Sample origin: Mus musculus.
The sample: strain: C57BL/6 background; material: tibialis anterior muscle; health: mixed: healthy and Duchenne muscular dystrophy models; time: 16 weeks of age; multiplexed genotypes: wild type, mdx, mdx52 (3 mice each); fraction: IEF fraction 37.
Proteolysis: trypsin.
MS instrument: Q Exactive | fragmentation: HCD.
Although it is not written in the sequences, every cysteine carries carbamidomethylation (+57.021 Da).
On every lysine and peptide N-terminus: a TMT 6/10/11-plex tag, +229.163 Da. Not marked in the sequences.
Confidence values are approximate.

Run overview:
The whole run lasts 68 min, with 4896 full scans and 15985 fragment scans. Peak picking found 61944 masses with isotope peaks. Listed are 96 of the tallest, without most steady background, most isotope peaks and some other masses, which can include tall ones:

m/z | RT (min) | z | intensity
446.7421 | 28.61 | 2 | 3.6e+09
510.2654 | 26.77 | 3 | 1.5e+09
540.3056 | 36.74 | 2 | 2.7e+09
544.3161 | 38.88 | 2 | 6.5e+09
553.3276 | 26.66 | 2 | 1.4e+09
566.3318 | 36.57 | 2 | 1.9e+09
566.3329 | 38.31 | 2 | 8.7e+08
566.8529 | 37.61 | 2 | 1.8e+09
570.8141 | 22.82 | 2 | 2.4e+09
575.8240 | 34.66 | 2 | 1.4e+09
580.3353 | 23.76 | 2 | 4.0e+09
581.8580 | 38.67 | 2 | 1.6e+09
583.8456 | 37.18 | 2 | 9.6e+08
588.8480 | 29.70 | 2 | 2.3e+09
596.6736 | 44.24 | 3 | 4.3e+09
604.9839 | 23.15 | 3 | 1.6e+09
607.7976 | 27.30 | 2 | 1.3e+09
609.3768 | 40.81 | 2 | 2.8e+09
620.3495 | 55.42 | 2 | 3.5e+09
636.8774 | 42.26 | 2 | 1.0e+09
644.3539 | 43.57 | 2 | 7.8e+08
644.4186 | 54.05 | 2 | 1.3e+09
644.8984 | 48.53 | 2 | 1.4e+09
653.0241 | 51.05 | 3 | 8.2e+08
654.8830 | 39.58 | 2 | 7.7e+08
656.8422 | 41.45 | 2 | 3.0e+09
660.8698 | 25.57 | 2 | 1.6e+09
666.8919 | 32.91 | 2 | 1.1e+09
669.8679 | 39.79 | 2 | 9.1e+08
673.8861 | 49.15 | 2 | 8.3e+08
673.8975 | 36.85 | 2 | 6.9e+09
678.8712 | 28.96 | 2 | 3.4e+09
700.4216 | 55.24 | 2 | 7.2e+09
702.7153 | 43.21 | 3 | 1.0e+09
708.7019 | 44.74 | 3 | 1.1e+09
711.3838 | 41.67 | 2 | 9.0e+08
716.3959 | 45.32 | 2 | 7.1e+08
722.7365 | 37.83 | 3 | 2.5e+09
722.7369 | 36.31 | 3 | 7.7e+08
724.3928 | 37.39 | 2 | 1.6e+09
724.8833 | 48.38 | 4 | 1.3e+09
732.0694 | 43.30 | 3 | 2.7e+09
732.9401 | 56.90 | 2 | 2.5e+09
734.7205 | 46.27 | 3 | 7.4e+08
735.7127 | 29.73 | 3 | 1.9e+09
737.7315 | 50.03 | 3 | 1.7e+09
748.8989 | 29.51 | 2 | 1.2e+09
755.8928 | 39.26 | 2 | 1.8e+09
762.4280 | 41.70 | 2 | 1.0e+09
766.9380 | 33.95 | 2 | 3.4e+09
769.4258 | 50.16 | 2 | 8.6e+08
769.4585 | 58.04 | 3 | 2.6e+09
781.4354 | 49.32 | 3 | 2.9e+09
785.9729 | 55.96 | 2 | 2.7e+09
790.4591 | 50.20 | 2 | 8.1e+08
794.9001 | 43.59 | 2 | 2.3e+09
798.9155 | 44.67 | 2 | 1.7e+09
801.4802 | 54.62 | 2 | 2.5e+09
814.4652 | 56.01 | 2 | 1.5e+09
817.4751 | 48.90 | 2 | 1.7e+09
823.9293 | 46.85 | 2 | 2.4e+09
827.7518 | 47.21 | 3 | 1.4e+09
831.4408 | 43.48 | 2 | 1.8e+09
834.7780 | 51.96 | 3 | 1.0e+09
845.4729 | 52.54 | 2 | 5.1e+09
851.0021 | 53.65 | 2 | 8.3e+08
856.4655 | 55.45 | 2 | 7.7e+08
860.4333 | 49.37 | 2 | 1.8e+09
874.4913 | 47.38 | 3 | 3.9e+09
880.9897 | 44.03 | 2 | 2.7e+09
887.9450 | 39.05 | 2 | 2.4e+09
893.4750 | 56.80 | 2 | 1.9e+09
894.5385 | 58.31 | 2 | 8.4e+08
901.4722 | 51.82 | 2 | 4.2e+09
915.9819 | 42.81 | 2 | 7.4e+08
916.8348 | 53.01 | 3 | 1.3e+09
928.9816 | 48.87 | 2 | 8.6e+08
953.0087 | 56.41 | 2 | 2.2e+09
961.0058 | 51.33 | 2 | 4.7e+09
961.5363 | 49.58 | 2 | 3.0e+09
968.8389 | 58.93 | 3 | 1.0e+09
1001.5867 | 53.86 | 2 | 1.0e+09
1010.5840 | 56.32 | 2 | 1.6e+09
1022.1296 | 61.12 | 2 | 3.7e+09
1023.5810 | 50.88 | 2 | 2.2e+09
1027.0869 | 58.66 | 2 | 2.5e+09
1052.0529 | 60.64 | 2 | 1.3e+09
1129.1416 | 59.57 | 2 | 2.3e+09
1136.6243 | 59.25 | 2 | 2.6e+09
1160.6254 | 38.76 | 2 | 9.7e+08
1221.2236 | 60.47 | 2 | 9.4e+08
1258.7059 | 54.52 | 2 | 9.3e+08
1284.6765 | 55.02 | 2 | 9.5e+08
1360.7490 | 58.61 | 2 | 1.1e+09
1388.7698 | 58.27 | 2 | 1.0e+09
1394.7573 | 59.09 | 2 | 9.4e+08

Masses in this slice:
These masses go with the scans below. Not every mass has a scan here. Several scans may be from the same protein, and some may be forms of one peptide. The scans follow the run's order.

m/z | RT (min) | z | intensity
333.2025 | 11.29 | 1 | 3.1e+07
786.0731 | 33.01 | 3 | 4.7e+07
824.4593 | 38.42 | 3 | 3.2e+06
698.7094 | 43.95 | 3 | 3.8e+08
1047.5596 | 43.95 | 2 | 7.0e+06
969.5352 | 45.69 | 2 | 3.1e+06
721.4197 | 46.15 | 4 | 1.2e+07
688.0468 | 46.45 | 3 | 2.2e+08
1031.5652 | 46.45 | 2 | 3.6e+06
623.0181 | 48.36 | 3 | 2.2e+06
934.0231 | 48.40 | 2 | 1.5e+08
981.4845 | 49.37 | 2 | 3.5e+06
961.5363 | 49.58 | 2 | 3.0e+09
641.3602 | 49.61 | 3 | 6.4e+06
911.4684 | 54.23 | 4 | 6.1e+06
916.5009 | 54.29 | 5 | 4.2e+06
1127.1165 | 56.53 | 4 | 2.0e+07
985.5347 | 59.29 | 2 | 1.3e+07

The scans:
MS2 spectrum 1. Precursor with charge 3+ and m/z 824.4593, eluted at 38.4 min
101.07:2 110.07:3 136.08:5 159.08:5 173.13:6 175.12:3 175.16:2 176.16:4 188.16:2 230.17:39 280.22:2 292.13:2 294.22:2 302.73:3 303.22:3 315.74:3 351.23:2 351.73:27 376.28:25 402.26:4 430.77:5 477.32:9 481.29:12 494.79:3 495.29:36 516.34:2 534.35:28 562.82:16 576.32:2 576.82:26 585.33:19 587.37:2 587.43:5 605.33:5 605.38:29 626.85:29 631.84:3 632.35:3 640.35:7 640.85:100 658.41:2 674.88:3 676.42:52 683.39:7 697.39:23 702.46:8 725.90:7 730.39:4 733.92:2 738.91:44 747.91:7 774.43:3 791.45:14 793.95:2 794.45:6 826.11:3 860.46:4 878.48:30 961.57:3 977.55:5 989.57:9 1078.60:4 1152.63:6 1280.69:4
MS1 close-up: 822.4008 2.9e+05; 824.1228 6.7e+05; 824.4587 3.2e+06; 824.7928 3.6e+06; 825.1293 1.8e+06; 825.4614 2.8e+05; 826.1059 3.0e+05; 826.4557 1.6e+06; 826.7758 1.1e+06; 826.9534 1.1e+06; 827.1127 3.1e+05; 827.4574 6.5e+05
Plausible peptides:
  KDTGEYQLTVSN[+0.9840]AAGTK (prob. 99%)
Labelled peaks:
| m/z | ion |
|---|---|
| 101.07 | immonium Q |
| 136.08 | immonium Y |
| 159.08 | internal TG |
| 230.17 | tag ion |
| 292.13 | internal YQ |
| 294.22 | b1 2+ |
| 351.73 | b2 2+ |
| 376.28 | y1 |
| 402.26 | b3 2+ |
| 430.77 | b4 2+ |
| 477.32 | y2 |
| 495.29 | b5 2+ |
| 516.34 | y3-H2O |
| 534.35 | y3 |
| 576.82 | b6 2+ |
| 587.37 | y4-H2O |
| 587.43 | b1 |
| 605.38 | y4 |
| 631.84 | b7-H2O 2+ |
| 632.35 | b7-H2O 2+ M+1 |
| 640.85 | b7 2+ |
| 658.41 | y5-H2O |
| 676.42 | y5 |
| 697.39 | b8 2+ |
| 702.46 | b2 |
| 738.91 | b9-H2O 2+ |
| 747.91 | b9 2+ |
| 791.45 | y6 |
| 860.46 | y7-H2O |
| 878.48 | y7 |
| 961.57 | a5 |
| 977.55 | y8 |
| 989.57 | b5 |
| 1078.60 | y9 |
| 1152.63 | b6 |
| 1280.69 | b7 |

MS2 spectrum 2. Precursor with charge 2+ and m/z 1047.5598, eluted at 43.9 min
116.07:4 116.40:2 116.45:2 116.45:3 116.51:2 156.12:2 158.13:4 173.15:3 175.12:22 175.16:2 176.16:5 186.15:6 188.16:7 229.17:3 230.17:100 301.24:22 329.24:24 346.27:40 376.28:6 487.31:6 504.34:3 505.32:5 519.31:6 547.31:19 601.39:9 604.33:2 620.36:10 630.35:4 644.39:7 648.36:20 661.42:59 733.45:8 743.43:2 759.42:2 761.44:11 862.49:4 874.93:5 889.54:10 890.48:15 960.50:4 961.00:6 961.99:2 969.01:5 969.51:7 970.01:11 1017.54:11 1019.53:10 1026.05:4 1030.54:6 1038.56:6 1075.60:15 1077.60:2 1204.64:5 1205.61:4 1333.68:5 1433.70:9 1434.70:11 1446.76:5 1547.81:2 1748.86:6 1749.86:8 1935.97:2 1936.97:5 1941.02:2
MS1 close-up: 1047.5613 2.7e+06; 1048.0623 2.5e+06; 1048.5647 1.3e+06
Plausible peptides:
  VW[+31.9898]TIEEGELDKER (prob. 90%)
Labelled peaks:
| m/z | ion |
|---|---|
| 175.12 | y1 |
| 230.17 | tag ion |
| 301.24 | a1 |
| 329.24 | b1 |
| 487.31 | internal KE |
| 519.31 | a2 |
| 547.31 | b2 |
| 620.36 | a3 |
| 630.35 | b3-H2O |
| 644.39 | y3-NH3 |
| 648.36 | b3 |
| 661.42 | y3 |
| 733.45 | a4 |
| 743.43 | b4-H2O |
| 759.42 | y4-NH3 |
| 761.44 | b4 |
| 862.49 | a5 |
| 874.93 | y12-NH3 2+ |
| 889.54 | y5 |
| 890.48 | b5 |
| 960.50 | b12 2+ |
| 961.00 | b12 2+ M+1 |
| 1019.53 | b6 |
| 1038.56 | precursor-H2O 2+ |
| 1075.60 | y7 |
| 1204.64 | y8 |
| 1333.68 | y9 |
| 1433.70 | b10 |
| 1434.70 | b10 M+1 |
| 1446.76 | y10 |
| 1547.81 | y11 |
| 1748.86 | y12-NH3 |
| 1749.86 | y12-NH3 M+1 |

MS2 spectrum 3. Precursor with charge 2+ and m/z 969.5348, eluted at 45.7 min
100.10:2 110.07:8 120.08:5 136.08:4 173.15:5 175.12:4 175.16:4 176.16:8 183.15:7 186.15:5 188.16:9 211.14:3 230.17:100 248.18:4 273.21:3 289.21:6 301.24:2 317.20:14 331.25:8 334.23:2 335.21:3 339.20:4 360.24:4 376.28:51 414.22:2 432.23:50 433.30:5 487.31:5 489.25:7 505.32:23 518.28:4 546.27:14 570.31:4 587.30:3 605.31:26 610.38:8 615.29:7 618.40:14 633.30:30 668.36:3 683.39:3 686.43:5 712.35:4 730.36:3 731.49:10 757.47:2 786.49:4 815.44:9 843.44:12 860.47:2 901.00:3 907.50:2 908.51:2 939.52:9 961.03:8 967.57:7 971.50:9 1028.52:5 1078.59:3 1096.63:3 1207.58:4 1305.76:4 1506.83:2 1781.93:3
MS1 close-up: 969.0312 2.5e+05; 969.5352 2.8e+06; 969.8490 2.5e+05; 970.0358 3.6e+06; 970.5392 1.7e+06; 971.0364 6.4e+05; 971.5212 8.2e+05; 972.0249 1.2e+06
Plausible peptides: no confident match

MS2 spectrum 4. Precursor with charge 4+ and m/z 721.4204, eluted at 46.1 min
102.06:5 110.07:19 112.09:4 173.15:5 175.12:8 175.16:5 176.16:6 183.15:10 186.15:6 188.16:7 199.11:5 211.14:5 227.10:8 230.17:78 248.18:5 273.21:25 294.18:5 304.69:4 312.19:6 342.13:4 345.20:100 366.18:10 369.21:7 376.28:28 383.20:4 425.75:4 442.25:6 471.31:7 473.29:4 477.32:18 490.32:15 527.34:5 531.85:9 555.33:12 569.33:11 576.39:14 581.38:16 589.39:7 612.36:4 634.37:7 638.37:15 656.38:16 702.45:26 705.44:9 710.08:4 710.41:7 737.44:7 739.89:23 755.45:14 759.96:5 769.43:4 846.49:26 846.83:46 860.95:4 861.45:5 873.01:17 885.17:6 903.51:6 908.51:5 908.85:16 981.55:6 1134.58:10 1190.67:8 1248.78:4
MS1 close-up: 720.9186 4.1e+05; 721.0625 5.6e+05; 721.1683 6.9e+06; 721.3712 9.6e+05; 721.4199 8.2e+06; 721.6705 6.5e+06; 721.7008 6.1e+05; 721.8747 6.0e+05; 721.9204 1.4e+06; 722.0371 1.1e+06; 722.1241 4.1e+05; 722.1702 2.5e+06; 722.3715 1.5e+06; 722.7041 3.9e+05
Plausible peptides:
  DPITVPERPEDLEVKEVTK picked at isotope +1 (prob. 99%)
Labelled peaks:
| m/z | ion |
|---|---|
| 102.06 | immonium E |
| 112.09 | immonium R-NH3 |
| 183.15 | internal PI-CO |
| 199.11 | internal PE-CO |
| 211.14 | internal PI |
| 227.10 | internal PE |
| 230.17 | tag ion |
| 294.18 | internal PIT-H2O |
| 312.19 | internal PIT |
| 342.13 | internal PED |
| 345.20 | b1 |
| 376.28 | y1 |
| 383.20 | internal PER |
| 442.25 | b2 |
| 477.32 | y2 |
| 527.34 | a3 |
| 531.85 | y5 2+ |
| 555.33 | b3 |
| 569.33 | b8 2+ |
| 576.39 | y3 |
| 581.38 | y6 2+ |
| 634.37 | y12 3+ |
| 638.37 | b4-H2O |
| 656.38 | b4 |
| 702.45 | y8 2+ |
| 705.44 | y4 |
| 737.44 | b5-H2O |
| 739.89 | b11 2+ |
| 755.45 | b5 |
| 759.96 | y9 2+ |
| 769.43 | b16 3+ |
| 846.49 | y18 3+ |
| 846.83 | y18 3+ M+1 |
| 860.95 | b13 2+ |
| 861.45 | b13 2+ M+1 |
| 873.01 | y11 2+ |
| 981.55 | b7 |

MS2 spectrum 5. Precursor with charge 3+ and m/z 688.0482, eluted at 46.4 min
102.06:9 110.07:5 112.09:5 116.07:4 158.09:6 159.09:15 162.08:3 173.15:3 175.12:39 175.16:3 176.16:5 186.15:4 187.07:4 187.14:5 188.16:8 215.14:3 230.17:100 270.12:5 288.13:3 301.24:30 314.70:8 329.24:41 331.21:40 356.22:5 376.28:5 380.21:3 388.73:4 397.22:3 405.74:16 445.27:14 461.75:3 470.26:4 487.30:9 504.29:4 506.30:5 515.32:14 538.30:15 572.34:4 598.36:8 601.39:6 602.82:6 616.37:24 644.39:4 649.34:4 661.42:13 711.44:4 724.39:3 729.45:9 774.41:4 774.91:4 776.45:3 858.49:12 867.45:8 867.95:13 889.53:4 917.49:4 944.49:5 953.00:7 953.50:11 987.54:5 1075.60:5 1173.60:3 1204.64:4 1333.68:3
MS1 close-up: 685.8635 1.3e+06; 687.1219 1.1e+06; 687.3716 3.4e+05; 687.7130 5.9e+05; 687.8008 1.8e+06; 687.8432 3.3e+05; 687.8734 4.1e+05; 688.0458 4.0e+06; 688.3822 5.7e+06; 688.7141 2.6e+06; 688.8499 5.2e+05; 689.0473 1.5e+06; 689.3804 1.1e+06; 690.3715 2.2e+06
Relative to scan 2, this peptide measures about 31.98 Da lighter. Recurring here: that scan's b1, y1, y3, y5, y7, y8 and y9. Shifted by that mass: that scan's b2 to 515.32, b3 to 616.37, b4 to 729.45, b5 to 858.49, b6 to 987.54.
Plausible peptides:
  VWTIEEGELDKER (prob. 99%)
Labelled peaks:
| m/z | ion |
|---|---|
| 102.06 | immonium E |
| 112.09 | immonium R-NH3 |
| 158.09 | y1-NH3 |
| 159.09 | immonium W |
| 175.12 | y1 |
| 187.07 | internal EG |
| 187.14 | internal TI-CO |
| 215.14 | internal TI |
| 230.17 | tag ion |
| 270.12 | internal WT-H2O |
| 288.13 | internal WT |
| 301.24 | a1 |
| 329.24 | b1 |
| 331.21 | y3 2+ |
| 380.21 | y4-NH3 2+ |
| 388.73 | y4 2+ |
| 445.27 | y5 2+ |
| 487.30 | internal KE |
| 515.32 | b2 |
| 538.30 | y7 2+ |
| 598.36 | b3-H2O |
| 602.82 | y8 2+ |
| 616.37 | b3 |
| 644.39 | y3-NH3 |
| 661.42 | y3 |
| 711.44 | b4-H2O |
| 729.45 | b4 |
| 774.41 | y11 2+ |
| 774.91 | y11 2+ M+1 |
| 776.45 | y4 |
| 858.49 | b5 |
| 867.45 | y12 2+ |
| 867.95 | y12 2+ M+1 |
| 889.53 | y5 |
| 987.54 | b6 |
| 1075.60 | y7 |
| 1173.60 | b8 |
| 1204.64 | y8 |
| 1333.68 | y9 |

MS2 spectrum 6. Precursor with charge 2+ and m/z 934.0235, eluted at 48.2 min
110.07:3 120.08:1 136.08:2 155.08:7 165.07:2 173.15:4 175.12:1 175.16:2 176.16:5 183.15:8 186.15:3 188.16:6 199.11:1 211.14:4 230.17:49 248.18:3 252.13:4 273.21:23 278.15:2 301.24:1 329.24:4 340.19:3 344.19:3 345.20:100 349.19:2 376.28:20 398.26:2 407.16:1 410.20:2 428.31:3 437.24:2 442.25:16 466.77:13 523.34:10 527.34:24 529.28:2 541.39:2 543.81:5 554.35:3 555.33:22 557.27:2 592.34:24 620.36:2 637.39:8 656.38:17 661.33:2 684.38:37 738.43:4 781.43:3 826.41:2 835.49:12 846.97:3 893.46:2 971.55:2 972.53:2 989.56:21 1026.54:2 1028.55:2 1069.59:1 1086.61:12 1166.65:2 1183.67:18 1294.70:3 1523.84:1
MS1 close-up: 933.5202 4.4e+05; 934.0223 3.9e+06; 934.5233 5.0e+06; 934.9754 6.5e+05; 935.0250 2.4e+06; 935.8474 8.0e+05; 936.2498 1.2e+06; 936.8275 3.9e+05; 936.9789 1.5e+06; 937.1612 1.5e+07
Plausible peptides:
  DPIEPPGPPTNFK (prob. 99%)
Labelled peaks:
| m/z | ion |
|---|---|
| 120.08 | immonium F |
| 155.08 | internal PG |
| 183.15 | internal PI-CO |
| 199.11 | internal PT |
| 211.14 | internal PI |
| 230.17 | tag ion |
| 252.13 | internal PPG |
| 340.19 | internal PIE |
| 345.20 | b1 |
| 349.19 | internal PPGP |
| 376.28 | y1 |
| 410.20 | internal PPTN |
| 437.24 | internal PIEP |
| 442.25 | b2 |
| 466.77 | y6 2+ |
| 523.34 | y2 |
| 527.34 | a3 |
| 543.81 | y8 2+ |
| 555.33 | b3 |
| 557.27 | internal PPTNF |
| 592.34 | y9 2+ |
| 620.36 | y3-NH3 |
| 637.39 | y3 |
| 656.38 | a4 |
| 684.38 | b4 |
| 738.43 | y4 |
| 781.43 | b5 |
| 835.49 | y5 |
| 971.55 | y7-H2O |
| 972.53 | y7-NH3 |
| 989.56 | y7 |
| 1069.59 | y8-NH3 |
| 1086.61 | y8 |
| 1183.67 | y9 |
| 1294.70 | y10-H2O |

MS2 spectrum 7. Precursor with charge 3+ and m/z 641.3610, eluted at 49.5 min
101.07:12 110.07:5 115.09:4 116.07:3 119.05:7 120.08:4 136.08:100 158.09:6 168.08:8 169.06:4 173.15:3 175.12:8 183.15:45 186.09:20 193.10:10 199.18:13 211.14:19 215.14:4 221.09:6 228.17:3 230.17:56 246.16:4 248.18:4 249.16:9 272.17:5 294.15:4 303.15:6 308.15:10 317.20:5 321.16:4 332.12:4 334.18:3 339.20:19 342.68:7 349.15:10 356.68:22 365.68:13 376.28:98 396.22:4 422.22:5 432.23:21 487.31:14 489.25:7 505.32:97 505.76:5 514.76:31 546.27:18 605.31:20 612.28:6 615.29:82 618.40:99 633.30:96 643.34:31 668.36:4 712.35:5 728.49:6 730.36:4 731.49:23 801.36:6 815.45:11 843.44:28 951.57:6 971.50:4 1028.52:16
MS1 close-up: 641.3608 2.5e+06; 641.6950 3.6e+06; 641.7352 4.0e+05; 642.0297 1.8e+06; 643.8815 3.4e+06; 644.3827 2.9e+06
Plausible peptides:
  SDGGSPIQGYIIEK (prob. 99%)
Labelled peaks:
| m/z | ion |
|---|---|
| 101.07 | immonium Q |
| 136.08 | immonium Y |
| 158.09 | internal QG-CO |
| 183.15 | internal PI-CO |
| 186.09 | internal QG |
| 193.10 | internal GY-CO |
| 211.14 | internal PI |
| 221.09 | internal GY |
| 230.17 | tag ion |
| 317.20 | b1 |
| 334.18 | internal GYI |
| 339.20 | internal PIQ |
| 349.15 | internal QGY |
| 376.28 | y1 |
| 396.22 | internal PIQG |
| 432.23 | b2 |
| 487.31 | y2-H2O |
| 489.25 | b3 |
| 505.32 | y2 |
| 546.27 | b4 |
| 605.31 | a5 |
| 615.29 | b5-H2O |
| 618.40 | y3 |
| 633.30 | b5 |
| 712.35 | b6-H2O |
| 730.36 | b6 |
| 731.49 | y4 |
| 815.45 | a7 |
| 843.44 | b7 |
| 951.57 | y6 |
| 971.50 | b8 |
| 1028.52 | b9 |

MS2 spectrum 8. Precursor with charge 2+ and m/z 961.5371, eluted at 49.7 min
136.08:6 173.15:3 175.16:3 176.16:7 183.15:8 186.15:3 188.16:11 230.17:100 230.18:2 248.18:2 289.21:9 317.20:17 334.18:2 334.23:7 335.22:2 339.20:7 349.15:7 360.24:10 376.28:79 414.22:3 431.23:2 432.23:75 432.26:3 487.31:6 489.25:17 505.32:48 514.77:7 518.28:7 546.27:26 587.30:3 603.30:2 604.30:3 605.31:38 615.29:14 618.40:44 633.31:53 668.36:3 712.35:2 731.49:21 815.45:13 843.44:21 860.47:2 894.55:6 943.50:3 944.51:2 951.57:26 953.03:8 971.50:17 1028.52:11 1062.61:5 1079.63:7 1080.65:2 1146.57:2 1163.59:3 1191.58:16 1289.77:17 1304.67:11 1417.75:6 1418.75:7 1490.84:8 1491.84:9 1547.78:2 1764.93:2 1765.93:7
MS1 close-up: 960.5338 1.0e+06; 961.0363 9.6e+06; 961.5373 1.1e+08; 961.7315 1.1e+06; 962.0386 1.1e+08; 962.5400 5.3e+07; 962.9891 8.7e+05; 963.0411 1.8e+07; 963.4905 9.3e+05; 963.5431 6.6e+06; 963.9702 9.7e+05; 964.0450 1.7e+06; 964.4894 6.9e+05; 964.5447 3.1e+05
Same neutral mass as scan 7, at another charge and at about the same time. Recurring here: scan 7's b7, b8, b9, y1, y2, y3, y4 and y6.
Plausible peptides:
  SDGGSPIQGYIIEK (prob. 99%)
Labelled peaks:
| m/z | ion |
|---|---|
| 136.08 | immonium Y |
| 230.17 | tag ion |
| 289.21 | a1 |
| 317.20 | b1 |
| 334.18 | internal GYI |
| 339.20 | internal PIQ |
| 349.15 | internal QGY |
| 376.28 | y1 |
| 414.22 | b2-H2O |
| 432.23 | b2 |
| 487.31 | y2-H2O |
| 489.25 | b3 |
| 505.32 | y2 |
| 518.28 | a4 |
| 546.27 | b4 |
| 605.31 | a5 |
| 615.29 | b5-H2O |
| 618.40 | y3 |
| 633.31 | b5 |
| 712.35 | b6-H2O |
| 731.49 | y4 |
| 815.45 | a7 |
| 843.44 | b7 |
| 894.55 | y5 |
| 951.57 | y6 |
| 953.03 | precursor-NH3 2+ |
| 971.50 | b8 |
| 1028.52 | b9 |
| 1062.61 | y7-NH3 |
| 1079.63 | y7 |
| 1163.59 | a10 |
| 1191.58 | b10 |
| 1289.77 | y9 |
| 1304.67 | b11 |
| 1417.75 | b12 |
| 1418.75 | b12 M+1 |
| 1490.84 | y12 |
| 1491.84 | y12 M+1 |

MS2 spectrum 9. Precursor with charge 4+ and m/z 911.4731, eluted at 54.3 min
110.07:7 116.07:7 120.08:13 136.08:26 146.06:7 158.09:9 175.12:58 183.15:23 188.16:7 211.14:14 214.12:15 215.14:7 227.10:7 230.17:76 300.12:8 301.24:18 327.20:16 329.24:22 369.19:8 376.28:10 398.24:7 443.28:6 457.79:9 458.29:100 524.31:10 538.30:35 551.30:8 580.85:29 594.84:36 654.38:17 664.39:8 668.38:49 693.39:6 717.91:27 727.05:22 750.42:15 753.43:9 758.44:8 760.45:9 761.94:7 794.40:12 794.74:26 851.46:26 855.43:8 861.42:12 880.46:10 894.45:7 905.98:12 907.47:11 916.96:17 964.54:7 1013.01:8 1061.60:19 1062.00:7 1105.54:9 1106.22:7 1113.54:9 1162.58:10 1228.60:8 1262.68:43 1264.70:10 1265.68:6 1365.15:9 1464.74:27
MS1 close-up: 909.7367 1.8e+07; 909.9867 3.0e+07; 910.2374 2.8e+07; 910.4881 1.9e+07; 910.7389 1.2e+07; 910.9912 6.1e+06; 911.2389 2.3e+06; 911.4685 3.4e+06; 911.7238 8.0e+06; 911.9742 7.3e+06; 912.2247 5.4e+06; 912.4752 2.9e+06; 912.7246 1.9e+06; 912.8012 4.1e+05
Plausible peptides:
  VNKDCIFVAW[+3.9949]DRPDSDGGSPITGYLIER (prob. 85%)
  other (prob. 15%)
Labelled peaks:
| m/z | ion |
|---|---|
| 120.08 | immonium F |
| 136.08 | immonium Y |
| 158.09 | y1-NH3 |
| 175.12 | y1 |
| 183.15 | internal PI-CO |
| 211.14 | internal PI |
| 215.14 | internal IT |
| 230.17 | tag ion |
| 300.12 | internal PDS |
| 301.24 | a1 |
| 329.24 | b1 |
| 369.19 | internal DRP |
| 443.28 | b2 |
| 458.29 | b4 2+ |
| 538.30 | b5 2+ |
| 594.84 | b6 2+ |
| 668.38 | b7 2+ |
| 693.39 | y5 |
| 717.91 | b8 2+ |
| 727.05 | b14 3+ |
| 750.42 | y6 |
| 753.43 | b9 2+ |
| 794.40 | b16 3+ |
| 794.74 | b16 3+ M+1 |
| 851.46 | y7 |
| 861.42 | b19 3+ |
| 905.98 | b11 2+ |
| 916.96 | y17 2+ |
| 964.54 | y8 |
| 1061.60 | y9 |
| 1262.68 | y12 |
| 1464.74 | y14 |

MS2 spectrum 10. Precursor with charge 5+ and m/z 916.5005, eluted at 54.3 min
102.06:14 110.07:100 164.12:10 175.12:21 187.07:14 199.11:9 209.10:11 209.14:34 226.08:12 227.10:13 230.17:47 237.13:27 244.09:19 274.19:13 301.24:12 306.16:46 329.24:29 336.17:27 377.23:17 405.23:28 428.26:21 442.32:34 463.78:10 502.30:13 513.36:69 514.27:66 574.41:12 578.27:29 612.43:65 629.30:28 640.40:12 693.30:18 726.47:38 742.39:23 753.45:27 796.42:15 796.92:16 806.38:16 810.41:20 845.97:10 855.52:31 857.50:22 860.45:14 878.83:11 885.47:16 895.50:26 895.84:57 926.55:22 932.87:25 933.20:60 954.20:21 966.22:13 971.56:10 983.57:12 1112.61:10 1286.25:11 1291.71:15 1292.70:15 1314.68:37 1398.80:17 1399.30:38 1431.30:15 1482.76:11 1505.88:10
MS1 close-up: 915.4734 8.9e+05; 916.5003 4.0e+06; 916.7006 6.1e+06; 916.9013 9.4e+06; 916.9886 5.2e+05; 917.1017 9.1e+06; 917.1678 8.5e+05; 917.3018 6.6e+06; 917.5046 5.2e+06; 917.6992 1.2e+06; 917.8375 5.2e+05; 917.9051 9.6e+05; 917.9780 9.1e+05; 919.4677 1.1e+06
Plausible peptides:
  VLAVNEAGESDPAHVPEPVLVKDRLEPPELILDANM[+15.9949]AR (prob. 90%)
Labelled peaks:
| m/z | ion |
|---|---|
| 102.06 | immonium E |
| 110.07 | immonium H |
| 175.12 | y1 |
| 230.17 | tag ion |
| 301.24 | a1 |
| 306.16 | internal PAH |
| 329.24 | b1 |
| 405.23 | internal PAHV |
| 442.32 | b2 |
| 513.36 | b3 |
| 514.27 | y5-CH4SO |
| 578.27 | y5 |
| 612.43 | b4 |
| 629.30 | y6-CH4SO |
| 693.30 | y6 |
| 726.47 | b5 |
| 742.39 | y7-CH4SO |
| 806.38 | y7 |
| 810.41 | b14 2+ |
| 855.52 | b6 |
| 878.83 | y21 3+ |
| 926.55 | b7 |
| 954.20 | y23 3+ |
| 983.57 | b8 |
| 1112.61 | b9 |
| 1291.71 | y12-CH4SO |
| 1292.70 | y12-CH4SO M+1 |
| 1314.68 | b11 |
| 1482.76 | b13 |

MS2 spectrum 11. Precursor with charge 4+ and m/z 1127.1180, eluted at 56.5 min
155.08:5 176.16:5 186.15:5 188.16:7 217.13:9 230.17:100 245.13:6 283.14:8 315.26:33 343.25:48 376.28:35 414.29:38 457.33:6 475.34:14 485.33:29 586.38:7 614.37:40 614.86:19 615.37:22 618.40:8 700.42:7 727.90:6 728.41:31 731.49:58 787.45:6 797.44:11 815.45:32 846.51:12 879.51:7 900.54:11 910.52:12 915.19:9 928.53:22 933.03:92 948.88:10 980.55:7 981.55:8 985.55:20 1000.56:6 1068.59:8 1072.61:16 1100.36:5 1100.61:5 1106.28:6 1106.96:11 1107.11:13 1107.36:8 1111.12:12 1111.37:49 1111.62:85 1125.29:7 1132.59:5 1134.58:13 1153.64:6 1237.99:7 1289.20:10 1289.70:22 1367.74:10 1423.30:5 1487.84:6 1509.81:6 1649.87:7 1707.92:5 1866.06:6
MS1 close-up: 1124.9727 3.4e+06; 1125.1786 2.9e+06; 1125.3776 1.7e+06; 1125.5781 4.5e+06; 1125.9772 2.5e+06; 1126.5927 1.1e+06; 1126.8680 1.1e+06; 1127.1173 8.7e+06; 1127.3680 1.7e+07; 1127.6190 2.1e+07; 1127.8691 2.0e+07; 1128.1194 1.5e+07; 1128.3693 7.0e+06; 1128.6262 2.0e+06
Plausible peptides:
  IAAENSIGM[+15.9949]GPFVETPNALVIRDPITVPERPEDLE[+14.0157]VK (prob. 85%)
  other (prob. 15%)
Labelled peaks:
| m/z | ion |
|---|---|
| 155.08 | internal GP |
| 217.13 | internal PF-CO |
| 230.17 | tag ion |
| 245.13 | internal PF |
| 283.14 | internal PNA |
| 315.26 | a1 |
| 343.25 | b1 |
| 376.28 | y1 |
| 414.29 | b2 |
| 457.33 | a3 |
| 475.34 | y2 |
| 485.33 | b3 |
| 586.38 | a4 |
| 614.37 | b4 |
| 614.86 | y8 2+ |
| 618.40 | y3 |
| 700.42 | a5 |
| 727.90 | y10 2+ |
| 728.41 | b5 |
| 731.49 | y4 |
| 787.45 | a6 |
| 797.44 | b6-H2O |
| 815.45 | b6 |
| 846.51 | y5 |
| 900.54 | a7 |
| 910.52 | b7-H2O |
| 915.19 | y22 3+ |
| 928.53 | b7 |
| 933.03 | y14 2+ |
| 948.88 | y23 3+ |
| 985.55 | b8 |
| 1068.59 | y16 2+ |
| 1072.61 | y7 |
| 1106.28 | y27 3+ |
| 1111.12 | precursor-CH4SO 4+ |
| 1111.37 | precursor-CH4SO 4+ M+1 |
| 1111.62 | precursor-CH4SO 4+ M+2 |
| 1125.29 | y28 3+ |
| 1132.59 | b9 |

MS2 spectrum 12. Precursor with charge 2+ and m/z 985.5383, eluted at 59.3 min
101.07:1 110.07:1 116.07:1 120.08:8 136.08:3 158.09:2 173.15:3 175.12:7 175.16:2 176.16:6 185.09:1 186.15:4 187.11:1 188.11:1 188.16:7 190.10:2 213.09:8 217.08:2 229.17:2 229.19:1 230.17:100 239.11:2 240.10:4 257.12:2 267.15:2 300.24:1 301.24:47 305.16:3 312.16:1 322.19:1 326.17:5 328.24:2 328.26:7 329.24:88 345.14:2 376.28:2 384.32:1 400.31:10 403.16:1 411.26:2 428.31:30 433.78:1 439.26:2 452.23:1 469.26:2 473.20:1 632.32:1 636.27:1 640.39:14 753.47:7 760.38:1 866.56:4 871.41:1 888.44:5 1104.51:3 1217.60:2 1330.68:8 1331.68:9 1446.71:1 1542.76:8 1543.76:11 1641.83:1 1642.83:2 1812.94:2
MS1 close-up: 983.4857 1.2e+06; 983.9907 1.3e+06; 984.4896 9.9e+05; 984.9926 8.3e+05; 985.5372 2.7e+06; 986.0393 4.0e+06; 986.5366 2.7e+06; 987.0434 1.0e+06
Plausible peptides:
  VVPDLISEQQYFFR (prob. 99%)
Labelled peaks:
| m/z | ion |
|---|---|
| 101.07 | immonium Q |
| 120.08 | immonium F |
| 136.08 | immonium Y |
| 158.09 | y1-NH3 |
| 175.12 | y1 |
| 185.09 | internal PD-CO |
| 213.09 | internal PD |
| 217.08 | internal SE |
| 230.17 | tag ion |
| 257.12 | internal QQ |
| 301.24 | a1 |
| 305.16 | y2-NH3 |
| 312.16 | internal VPD |
| 322.19 | y2 |
| 326.17 | internal PDL |
| 329.24 | b1 |
| 345.14 | internal SEQ |
| 400.31 | a2 |
| 428.31 | b2 |
| 439.26 | internal PDLI |
| 452.23 | y3-NH3 |
| 469.26 | y3 |
| 473.20 | internal SEQQ |
| 632.32 | y4 |
| 640.39 | b4 |
| 753.47 | b5 |
| 760.38 | y5 |
| 866.56 | b6 |
| 871.41 | y6-NH3 |
| 888.44 | y6 |
| 1104.51 | y8 |
| 1217.60 | y9 |
| 1330.68 | y10 |
| 1331.68 | y10 M+1 |
| 1542.76 | y12 |
| 1543.76 | y12 M+1 |
| 1641.83 | y13 |
| 1642.83 | y13 M+1 |

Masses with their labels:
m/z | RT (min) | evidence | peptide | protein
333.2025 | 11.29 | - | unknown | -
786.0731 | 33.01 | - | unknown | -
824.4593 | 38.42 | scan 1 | KDTGEYQLTVSN[+0.9840]AAGTK | Ttn
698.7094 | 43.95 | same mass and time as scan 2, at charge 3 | VW[+31.9898]TIEEGELDKER | Ttn
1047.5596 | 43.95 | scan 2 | VW[+31.9898]TIEEGELDKER | Ttn
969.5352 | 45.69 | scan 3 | unknown | -
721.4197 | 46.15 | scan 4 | DPITVPERPEDLEVKEVTK picked at isotope +1 | Ttn
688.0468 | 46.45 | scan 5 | VWTIEEGELDKER | Ttn
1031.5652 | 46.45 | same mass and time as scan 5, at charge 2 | VWTIEEGELDKER | Ttn
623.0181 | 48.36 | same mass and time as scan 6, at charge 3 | DPIEPPGPPTNFK | Ttn
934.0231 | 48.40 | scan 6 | DPIEPPGPPTNFK | Ttn
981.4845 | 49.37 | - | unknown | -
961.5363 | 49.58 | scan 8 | SDGGSPIQGYIIEK | Ttn
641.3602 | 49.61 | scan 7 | SDGGSPIQGYIIEK | Ttn
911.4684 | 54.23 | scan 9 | VNKDCIFVAW[+3.9949]DRPDSDGGSPITGYLIER | Ttn
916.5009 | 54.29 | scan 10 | VLAVNEAGESDPAHVPEPVLVKDRLEPPELILDANM[+15.9949]AR | Ttn
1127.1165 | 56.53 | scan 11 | IAAENSIGM[+15.9949]GPFVETPNALVIRDPITVPERPEDLE[+14.0157]VK | Ttn
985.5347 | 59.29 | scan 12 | VVPDLISEQQYFFR | Ttn

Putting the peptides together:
- Scans 1, 2, 4, 5, 6, 7, 8, 9, 10, 11 and 12: 9 peptides of Titin (Ttn, A2ASS6). These scans cover residues 16926-16938, 17109-17122, 17760-17773, 18479-18519, 18978-19015, 19365-19381, 20281-20293 and 20892-20919 of its 35213 residues.